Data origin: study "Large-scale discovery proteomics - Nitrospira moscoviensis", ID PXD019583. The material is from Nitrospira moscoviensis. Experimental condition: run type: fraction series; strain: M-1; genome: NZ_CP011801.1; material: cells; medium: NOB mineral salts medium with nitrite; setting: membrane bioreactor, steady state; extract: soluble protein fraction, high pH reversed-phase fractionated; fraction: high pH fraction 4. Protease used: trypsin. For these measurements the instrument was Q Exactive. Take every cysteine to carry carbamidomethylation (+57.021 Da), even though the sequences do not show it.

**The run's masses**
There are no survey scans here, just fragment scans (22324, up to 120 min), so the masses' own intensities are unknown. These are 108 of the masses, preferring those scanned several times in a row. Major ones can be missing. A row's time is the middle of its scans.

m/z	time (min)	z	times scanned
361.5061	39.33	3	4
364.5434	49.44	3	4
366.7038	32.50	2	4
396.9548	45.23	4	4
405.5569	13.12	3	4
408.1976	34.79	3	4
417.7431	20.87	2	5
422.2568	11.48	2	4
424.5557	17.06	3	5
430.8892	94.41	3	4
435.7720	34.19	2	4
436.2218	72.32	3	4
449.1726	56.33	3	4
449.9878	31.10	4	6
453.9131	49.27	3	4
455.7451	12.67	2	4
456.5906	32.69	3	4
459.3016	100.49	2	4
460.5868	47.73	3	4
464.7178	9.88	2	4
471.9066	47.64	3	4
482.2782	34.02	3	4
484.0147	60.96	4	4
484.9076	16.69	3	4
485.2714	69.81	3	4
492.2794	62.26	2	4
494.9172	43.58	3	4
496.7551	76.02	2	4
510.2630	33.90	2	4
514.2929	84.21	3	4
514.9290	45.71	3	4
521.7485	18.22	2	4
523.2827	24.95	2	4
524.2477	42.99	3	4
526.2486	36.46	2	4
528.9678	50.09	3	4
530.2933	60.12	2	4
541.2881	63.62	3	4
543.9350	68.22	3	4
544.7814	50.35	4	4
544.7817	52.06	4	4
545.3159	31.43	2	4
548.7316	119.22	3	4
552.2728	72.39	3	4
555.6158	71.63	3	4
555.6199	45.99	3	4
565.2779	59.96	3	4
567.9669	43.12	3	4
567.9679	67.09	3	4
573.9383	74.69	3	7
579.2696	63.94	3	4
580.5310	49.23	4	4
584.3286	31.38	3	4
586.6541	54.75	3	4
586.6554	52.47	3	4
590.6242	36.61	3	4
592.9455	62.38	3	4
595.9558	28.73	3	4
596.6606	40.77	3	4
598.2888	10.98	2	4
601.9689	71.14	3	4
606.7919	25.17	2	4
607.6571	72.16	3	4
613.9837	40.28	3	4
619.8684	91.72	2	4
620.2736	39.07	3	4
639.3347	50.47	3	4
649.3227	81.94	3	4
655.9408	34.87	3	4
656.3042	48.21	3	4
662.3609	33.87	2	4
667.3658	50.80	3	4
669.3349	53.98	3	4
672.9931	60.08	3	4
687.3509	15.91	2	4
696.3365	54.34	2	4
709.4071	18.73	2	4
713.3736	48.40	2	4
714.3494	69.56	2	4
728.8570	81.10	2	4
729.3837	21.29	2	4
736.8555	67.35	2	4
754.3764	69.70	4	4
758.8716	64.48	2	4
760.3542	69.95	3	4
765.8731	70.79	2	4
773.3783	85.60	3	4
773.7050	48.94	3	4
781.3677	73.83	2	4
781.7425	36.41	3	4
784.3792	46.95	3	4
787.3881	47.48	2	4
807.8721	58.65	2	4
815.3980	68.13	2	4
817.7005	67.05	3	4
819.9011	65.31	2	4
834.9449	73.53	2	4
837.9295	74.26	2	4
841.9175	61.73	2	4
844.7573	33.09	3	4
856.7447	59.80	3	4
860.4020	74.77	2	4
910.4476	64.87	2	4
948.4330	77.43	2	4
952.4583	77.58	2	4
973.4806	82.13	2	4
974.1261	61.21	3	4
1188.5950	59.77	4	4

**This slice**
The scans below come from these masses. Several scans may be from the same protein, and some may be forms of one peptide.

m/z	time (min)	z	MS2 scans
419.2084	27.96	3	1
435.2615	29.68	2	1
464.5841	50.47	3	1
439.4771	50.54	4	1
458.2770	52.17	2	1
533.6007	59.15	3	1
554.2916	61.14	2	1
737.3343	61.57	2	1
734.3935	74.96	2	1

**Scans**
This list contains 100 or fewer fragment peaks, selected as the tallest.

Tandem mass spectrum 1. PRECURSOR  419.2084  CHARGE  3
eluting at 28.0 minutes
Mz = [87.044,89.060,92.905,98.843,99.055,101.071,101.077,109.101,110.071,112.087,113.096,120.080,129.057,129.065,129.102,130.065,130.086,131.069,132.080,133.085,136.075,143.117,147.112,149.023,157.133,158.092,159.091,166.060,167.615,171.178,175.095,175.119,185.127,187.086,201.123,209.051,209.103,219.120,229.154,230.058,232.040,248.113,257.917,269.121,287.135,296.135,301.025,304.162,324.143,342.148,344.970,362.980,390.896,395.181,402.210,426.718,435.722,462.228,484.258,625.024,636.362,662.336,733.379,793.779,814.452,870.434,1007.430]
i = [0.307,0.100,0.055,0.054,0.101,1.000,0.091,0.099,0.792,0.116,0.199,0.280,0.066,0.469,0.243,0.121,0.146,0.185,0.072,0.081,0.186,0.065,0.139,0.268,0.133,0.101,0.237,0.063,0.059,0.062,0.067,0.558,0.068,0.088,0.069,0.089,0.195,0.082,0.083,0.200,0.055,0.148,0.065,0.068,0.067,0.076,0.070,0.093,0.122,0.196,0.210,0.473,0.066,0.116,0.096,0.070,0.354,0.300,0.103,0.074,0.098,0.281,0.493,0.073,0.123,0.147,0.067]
Leading candidate: GAAWHASLGTER
Assignment confidence: very strong, 99%
Protein: Formate dehydrogenase, beta subunit (fdsB, A0A0K2GGX0)
Fragment ions: {"a2": 101.071, "Imm-H": 110.071, "Imm-R-NH3": 112.087, "b2": 129.065, "y1-NH3": 158.092, "Imm-W": 159.091, "y1": 175.119, "internal-SL": 201.123, "internal-HA": 209.103, "y2-NH3": 287.135, "internal-HAS": 296.135, "y2": 304.162, "internal-WH": 324.143, "internal-AWH": 395.181, "y8-H2O^2+": 426.718, "y8^2+": 435.722, "y4": 462.228, "y6": 662.336, "y7": 733.379, "y8": 870.434}

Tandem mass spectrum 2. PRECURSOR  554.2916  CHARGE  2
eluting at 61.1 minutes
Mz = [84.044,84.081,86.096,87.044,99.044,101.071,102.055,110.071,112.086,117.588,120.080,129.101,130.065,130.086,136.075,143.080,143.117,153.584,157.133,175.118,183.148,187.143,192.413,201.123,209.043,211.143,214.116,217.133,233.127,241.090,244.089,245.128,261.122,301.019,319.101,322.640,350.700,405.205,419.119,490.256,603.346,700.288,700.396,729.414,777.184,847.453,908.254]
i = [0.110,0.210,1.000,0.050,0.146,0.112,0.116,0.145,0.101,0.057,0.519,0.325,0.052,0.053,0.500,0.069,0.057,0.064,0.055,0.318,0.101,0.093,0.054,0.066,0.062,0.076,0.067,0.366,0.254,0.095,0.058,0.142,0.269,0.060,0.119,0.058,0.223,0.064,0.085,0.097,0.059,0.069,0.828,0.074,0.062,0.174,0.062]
Leading candidate: YPFPLVSER
Assignment confidence: very strong, 99%
Protein: gamma-glutamyl-gamma-aminobutyrate hydrolase (NITMOv2_0185, A0A0K2G6R9)
Fragment ions: {"Imm-E-H2O": 84.044, "Imm-L/I": 86.096, "Imm-E": 102.055, "Imm-R-NH3": 112.086, "Imm-F": 120.080, "Imm-Y": 136.075, "y1": 175.118, "internal-PL-CO": 183.148, "internal-PL": 211.143, "internal-PF-CO": 217.133, "a2": 233.127, "internal-PF": 245.128, "b2": 261.122, "y6^2+": 350.700, "y4": 490.256, "y5": 603.346, "y6": 700.396, "y7": 847.453}

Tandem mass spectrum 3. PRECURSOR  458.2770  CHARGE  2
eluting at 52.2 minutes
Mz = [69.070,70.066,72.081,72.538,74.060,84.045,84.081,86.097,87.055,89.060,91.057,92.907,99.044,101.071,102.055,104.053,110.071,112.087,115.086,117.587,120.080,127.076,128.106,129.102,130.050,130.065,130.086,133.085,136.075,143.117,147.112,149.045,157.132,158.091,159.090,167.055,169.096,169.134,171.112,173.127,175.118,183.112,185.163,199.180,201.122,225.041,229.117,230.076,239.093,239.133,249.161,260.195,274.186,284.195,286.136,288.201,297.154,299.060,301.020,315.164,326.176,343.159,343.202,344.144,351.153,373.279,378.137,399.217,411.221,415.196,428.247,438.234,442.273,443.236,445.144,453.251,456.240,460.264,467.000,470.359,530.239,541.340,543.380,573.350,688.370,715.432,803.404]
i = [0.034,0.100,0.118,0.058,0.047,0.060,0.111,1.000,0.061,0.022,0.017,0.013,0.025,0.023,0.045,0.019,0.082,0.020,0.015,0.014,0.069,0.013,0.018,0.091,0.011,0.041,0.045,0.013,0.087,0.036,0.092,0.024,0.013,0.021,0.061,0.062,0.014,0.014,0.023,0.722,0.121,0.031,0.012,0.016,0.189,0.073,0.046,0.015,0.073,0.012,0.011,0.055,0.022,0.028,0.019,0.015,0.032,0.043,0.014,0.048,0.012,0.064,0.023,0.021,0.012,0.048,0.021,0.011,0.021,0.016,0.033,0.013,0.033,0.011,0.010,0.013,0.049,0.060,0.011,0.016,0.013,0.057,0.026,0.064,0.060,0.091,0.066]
Leading candidate: SLGDGILIK
Assignment confidence: strong, 95%
Protein: Probable nicotinate-nucleotide pyrophosphorylase [carboxylating] (nadC, A0A0K2GD52)
Fragment ions: {"Imm-K-NH3": 84.081, "Imm-L/I": 86.097, "y1-H2O": 129.102, "y1-NH3": 130.086, "internal-LG-CO": 143.117, "y1": 147.112, "internal-LG": 171.112, "a2": 173.127, "b2-H2O": 183.112, "b2": 201.122, "internal-GDG": 230.076, "y2": 260.195, "internal-GIL": 284.195, "internal-LGD": 286.136, "internal-LGDG": 343.159, "y3": 373.279, "y5": 543.380, "y7": 715.432}
Probably mixed in: IDDIWVR, charge 2, m/z 458.75; its peaks: y1 175.118, b2 229.117, y2 274.186, b3 344.144, y3 460.264, y4 573.350, y5 688.370, y6 803.404

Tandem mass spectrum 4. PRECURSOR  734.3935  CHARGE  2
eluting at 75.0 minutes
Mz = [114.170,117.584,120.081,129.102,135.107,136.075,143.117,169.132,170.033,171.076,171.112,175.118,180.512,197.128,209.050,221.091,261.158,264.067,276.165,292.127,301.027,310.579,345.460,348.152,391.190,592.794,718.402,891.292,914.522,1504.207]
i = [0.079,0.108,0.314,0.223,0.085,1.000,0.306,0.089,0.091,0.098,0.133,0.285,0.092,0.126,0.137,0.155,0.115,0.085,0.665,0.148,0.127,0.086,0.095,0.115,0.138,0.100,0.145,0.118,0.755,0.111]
Leading candidate: AVYGYPVTILDTR
Assignment confidence: very strong, 99%
Protein: Probable nicotinate-nucleotide pyrophosphorylase [carboxylating] (nadC, A0A0K2GD52)
Fragment ions: {"Imm-Y": 136.075, "a2": 143.117, "internal-PV-CO": 169.132, "b2": 171.112, "y1": 175.118, "internal-PV": 197.128, "internal-YG": 221.091, "y2": 276.165, "y3": 391.190, "y6": 718.402, "y8": 914.522}

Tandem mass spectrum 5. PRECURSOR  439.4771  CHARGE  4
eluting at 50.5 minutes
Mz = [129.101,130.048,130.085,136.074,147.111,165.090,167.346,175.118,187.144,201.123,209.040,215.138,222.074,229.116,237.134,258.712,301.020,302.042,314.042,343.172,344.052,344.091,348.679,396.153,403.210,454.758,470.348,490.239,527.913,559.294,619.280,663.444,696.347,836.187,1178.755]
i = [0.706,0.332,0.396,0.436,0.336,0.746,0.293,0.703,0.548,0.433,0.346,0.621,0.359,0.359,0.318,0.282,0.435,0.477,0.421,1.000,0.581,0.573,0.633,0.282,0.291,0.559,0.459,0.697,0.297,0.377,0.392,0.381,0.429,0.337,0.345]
Leading candidate: RADFELDLVHQANAR
Assignment confidence: very strong, 99%
Protein: gamma-glutamyl-gamma-aminobutyrate hydrolase (NITMOv2_0185, A0A0K2G6R9)
Fragment ions: {"y1": 175.118, "b3": 343.172, "y6^2+": 348.679, "y8^2+": 454.758, "b4": 490.239, "y5": 559.294, "b5": 619.280, "y6": 696.347}

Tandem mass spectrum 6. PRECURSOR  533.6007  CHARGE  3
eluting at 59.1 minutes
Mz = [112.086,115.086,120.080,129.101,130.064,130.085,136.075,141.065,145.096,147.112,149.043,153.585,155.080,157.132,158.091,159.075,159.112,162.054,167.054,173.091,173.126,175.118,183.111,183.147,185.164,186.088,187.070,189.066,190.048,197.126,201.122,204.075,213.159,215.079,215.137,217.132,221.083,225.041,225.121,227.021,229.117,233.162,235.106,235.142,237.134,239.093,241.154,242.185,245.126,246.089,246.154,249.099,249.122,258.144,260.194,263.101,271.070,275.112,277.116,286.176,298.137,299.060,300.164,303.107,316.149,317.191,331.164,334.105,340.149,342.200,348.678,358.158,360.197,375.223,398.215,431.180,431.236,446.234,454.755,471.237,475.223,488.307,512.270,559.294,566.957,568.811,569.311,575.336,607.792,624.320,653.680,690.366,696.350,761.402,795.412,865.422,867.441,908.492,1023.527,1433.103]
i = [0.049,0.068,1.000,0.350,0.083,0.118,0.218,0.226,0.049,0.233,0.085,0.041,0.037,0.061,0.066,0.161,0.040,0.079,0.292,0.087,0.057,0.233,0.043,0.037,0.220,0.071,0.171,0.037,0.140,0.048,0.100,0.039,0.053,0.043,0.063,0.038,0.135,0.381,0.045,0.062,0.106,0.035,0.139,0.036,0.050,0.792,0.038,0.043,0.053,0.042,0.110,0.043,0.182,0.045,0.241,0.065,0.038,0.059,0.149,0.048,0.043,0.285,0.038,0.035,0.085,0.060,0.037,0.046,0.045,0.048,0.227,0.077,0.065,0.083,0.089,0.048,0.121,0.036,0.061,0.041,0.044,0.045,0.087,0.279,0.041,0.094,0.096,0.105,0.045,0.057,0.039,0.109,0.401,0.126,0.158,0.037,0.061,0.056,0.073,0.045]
Against scan 5, this peptide measures about 156.10 Da lighter. Shared peaks include that scan's y1, y5, y6, y6^2+ and y8^2+. Shifted by that mass: that scan's b3 to 187.070 (b2 here).
Leading candidate: ADFELDLVHQANAR
Assignment confidence: very strong, 99%
Protein: gamma-glutamyl-gamma-aminobutyrate hydrolase (NITMOv2_0185, A0A0K2G6R9)
Fragment ions: {"Imm-R-NH3": 112.086, "Imm-F": 120.080, "y1-NH3": 158.091, "a2": 159.075, "y1": 175.118, "b2": 187.070, "y2": 246.154, "internal-ELD-H2O": 340.149, "internal-LDL": 342.200, "y6^2+": 348.678, "internal-ELD": 358.158, "y3": 360.197, "y7^2+": 398.215, "y4": 431.236, "y8-NH3^2+": 446.234, "y8^2+": 454.755, "y9^2+": 512.270, "y5": 559.294, "y10^2+": 568.811, "y10^2+ isotope": 569.311, "y11-H2O^2+": 624.320, "y6": 696.350, "y7": 795.412, "y8": 908.492, "y9": 1023.527}

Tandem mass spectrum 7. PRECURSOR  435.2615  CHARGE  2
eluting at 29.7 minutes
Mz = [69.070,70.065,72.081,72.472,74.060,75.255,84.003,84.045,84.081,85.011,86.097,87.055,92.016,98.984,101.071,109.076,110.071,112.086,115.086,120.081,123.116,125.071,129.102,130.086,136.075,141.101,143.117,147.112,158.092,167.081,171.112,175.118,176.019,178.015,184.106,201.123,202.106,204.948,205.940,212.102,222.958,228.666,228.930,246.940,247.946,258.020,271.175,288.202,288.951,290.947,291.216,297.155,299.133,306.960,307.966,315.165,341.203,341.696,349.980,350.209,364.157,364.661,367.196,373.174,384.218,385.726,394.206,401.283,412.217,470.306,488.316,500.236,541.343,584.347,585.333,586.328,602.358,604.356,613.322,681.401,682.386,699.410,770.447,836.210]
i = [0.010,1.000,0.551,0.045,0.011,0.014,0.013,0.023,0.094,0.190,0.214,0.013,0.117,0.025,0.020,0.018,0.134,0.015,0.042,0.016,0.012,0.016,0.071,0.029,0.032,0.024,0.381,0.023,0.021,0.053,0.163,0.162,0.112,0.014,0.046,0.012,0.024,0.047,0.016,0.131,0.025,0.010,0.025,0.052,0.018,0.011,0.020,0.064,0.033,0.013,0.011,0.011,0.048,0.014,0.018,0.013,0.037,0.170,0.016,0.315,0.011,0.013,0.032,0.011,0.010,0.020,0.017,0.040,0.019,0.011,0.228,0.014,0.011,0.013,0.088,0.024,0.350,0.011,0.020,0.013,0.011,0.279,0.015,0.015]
Leading candidate: VAPNSLLR
Assignment confidence: very strong, 99%
Protein: gamma-glutamyl-gamma-aminobutyrate hydrolase (NITMOv2_0185, A0A0K2G6R9)
Fragment ions: {"Imm-P": 70.065, "Imm-V": 72.081, "Imm-L/I": 86.097, "Imm-N": 87.055, "Imm-R-NH3": 112.086, "a2": 143.117, "y1-NH3": 158.092, "b2": 171.112, "y1": 175.118, "internal-PN-CO": 184.106, "internal-SL": 201.123, "internal-PN": 212.102, "y2-NH3": 271.175, "y2": 288.202, "internal-NSL-H2O": 297.155, "internal-PNS": 299.133, "internal-NSL": 315.165, "y6-H2O^2+": 341.203, "y6-NH3^2+": 341.696, "y6^2+": 350.209, "y7^2+": 385.726, "y3": 401.283, "internal-PNSL": 412.217, "y4-H2O": 470.306, "y4": 488.316, "y5-H2O": 584.347, "y5-NH3": 585.333, "y5": 602.358, "y6-H2O": 681.401, "y6-NH3": 682.386, "y6": 699.410, "y7": 770.447}

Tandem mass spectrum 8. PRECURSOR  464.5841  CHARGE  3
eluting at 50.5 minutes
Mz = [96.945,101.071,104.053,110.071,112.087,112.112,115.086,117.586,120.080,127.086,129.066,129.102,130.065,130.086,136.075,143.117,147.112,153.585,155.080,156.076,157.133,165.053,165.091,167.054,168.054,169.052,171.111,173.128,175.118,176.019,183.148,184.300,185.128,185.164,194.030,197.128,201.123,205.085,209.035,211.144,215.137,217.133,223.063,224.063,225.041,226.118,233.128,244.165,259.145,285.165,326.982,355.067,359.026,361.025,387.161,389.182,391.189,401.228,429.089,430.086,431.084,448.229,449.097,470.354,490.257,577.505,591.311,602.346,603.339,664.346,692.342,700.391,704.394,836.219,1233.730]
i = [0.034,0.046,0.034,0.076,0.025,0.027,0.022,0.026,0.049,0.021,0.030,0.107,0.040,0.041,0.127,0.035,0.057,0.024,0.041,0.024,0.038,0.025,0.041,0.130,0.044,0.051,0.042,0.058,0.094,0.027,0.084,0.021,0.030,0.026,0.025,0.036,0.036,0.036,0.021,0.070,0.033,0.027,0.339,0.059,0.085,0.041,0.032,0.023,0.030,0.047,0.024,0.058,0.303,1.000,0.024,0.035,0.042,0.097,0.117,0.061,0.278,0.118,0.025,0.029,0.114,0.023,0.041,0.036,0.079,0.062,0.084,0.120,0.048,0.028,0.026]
Against scan 2, this peptide measures about 284.16 Da heavier. The peaks in common include scan 2's y1, y4, y5 and y6.
Leading candidate: QRYPFPLVSER
Assignment confidence: very strong, 99%
Protein: gamma-glutamyl-gamma-aminobutyrate hydrolase (NITMOv2_0185, A0A0K2G6R9)
Fragment ions: {"a1": 101.071, "Imm-R-NH3": 112.087, "Imm-F": 120.080, "Imm-Y": 136.075, "y1": 175.118, "b2": 285.165, "y3": 391.189, "b3": 448.229, "y4": 490.257, "y5": 603.339, "a5": 664.346, "b5": 692.342, "y6": 700.391}

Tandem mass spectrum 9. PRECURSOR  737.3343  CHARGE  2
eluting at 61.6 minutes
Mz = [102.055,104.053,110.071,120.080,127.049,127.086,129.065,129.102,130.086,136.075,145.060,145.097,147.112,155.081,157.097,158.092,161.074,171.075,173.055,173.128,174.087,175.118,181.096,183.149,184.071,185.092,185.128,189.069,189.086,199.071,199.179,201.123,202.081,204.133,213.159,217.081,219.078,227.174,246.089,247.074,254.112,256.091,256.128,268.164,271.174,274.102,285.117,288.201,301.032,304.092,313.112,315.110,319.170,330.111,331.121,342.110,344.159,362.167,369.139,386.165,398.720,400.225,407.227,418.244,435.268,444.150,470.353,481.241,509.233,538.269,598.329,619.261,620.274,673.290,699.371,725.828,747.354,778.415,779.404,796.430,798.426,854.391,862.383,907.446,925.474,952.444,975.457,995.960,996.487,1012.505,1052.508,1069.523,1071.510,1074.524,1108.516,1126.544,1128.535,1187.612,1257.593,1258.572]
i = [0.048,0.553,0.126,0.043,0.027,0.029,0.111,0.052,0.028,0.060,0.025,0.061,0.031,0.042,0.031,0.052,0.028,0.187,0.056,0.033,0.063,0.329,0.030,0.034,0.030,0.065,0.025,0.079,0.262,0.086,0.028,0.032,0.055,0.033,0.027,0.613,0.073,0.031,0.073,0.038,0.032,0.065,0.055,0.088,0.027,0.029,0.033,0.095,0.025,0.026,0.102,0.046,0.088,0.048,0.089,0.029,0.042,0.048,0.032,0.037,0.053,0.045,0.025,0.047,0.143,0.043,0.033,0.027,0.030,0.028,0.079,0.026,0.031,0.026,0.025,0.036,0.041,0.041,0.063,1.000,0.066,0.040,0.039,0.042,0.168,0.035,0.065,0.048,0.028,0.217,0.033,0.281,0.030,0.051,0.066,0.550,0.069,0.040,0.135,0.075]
Leading candidate: TDMGGSEPTYFLR
Assignment confidence: very strong, 99%
Protein: gamma-glutamyl-gamma-aminobutyrate hydrolase (NITMOv2_0185, A0A0K2G6R9)
Fragment ions: {"Imm-E": 102.055, "Imm-M": 104.053, "Imm-F": 120.080, "internal-GS-H2O": 127.049, "Imm-Y": 136.075, "internal-GS": 145.060, "y1-NH3": 158.092, "internal-MG-CO": 161.074, "y1": 175.118, "internal-GGS-H2O": 184.071, "internal-MG": 189.069, "a2": 189.086, "b2-H2O": 199.071, "internal-GGS": 202.081, "b2": 217.081, "internal-DM-CO": 219.078, "internal-MGG": 246.089, "internal-DM": 247.074, "internal-GSE-H2O": 256.091, "y2-NH3": 271.174, "internal-GSE": 274.102, "y2": 288.201, "internal-DMG": 304.092, "b3-H2O": 330.111, "internal-GGSE": 331.121, "internal-PTY-H2O": 344.159, "internal-PTY": 362.167, "y6^2+": 398.720, "y3-NH3": 418.244, "y3": 435.268, "b5-H2O": 444.150, "internal-PTYF": 509.233, "y4": 598.329, "y5": 699.371, "y6-H2O": 778.415, "y6-NH3": 779.404, "y6": 796.430, "y7": 925.474, "y8": 1012.505, "y9-NH3": 1052.508, "y9": 1069.523, "y10": 1126.544, "y11": 1257.593}

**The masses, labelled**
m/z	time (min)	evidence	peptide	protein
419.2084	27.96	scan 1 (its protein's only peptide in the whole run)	GAAWHASLGTER	fdsB (rests on one peptide)
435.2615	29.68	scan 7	VAPNSLLR	gamma-glutamyl-gamma-aminobutyrate hydrolase (A0A0K2G6R9)
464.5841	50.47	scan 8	QRYPFPLVSER	gamma-glutamyl-gamma-aminobutyrate hydrolase (A0A0K2G6R9)
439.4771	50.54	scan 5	RADFELDLVHQANAR	gamma-glutamyl-gamma-aminobutyrate hydrolase (A0A0K2G6R9)
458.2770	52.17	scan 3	SLGDGILIK	nadC
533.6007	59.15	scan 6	ADFELDLVHQANAR	gamma-glutamyl-gamma-aminobutyrate hydrolase (A0A0K2G6R9)
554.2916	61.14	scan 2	YPFPLVSER	gamma-glutamyl-gamma-aminobutyrate hydrolase (A0A0K2G6R9)
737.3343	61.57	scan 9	TDMGGSEPTYFLR	gamma-glutamyl-gamma-aminobutyrate hydrolase (A0A0K2G6R9)
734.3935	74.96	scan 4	AVYGYPVTILDTR	nadC

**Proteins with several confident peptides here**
- Scans 2, 5, 6, 7, 8 and 9: 6 peptides of gamma-glutamyl-gamma-aminobutyrate hydrolase (NITMOv2_0185, A0A0K2G6R9). These scans cover residues 17-29, 83-108 and 159-166 of its 246 residues.
- Scans 3 and 4: 2 peptides of Probable nicotinate-nucleotide pyrophosphorylase [carboxylating] (nadC, A0A0K2GD52). These scans cover residues 122-134 and 159-167 of its 293 residues.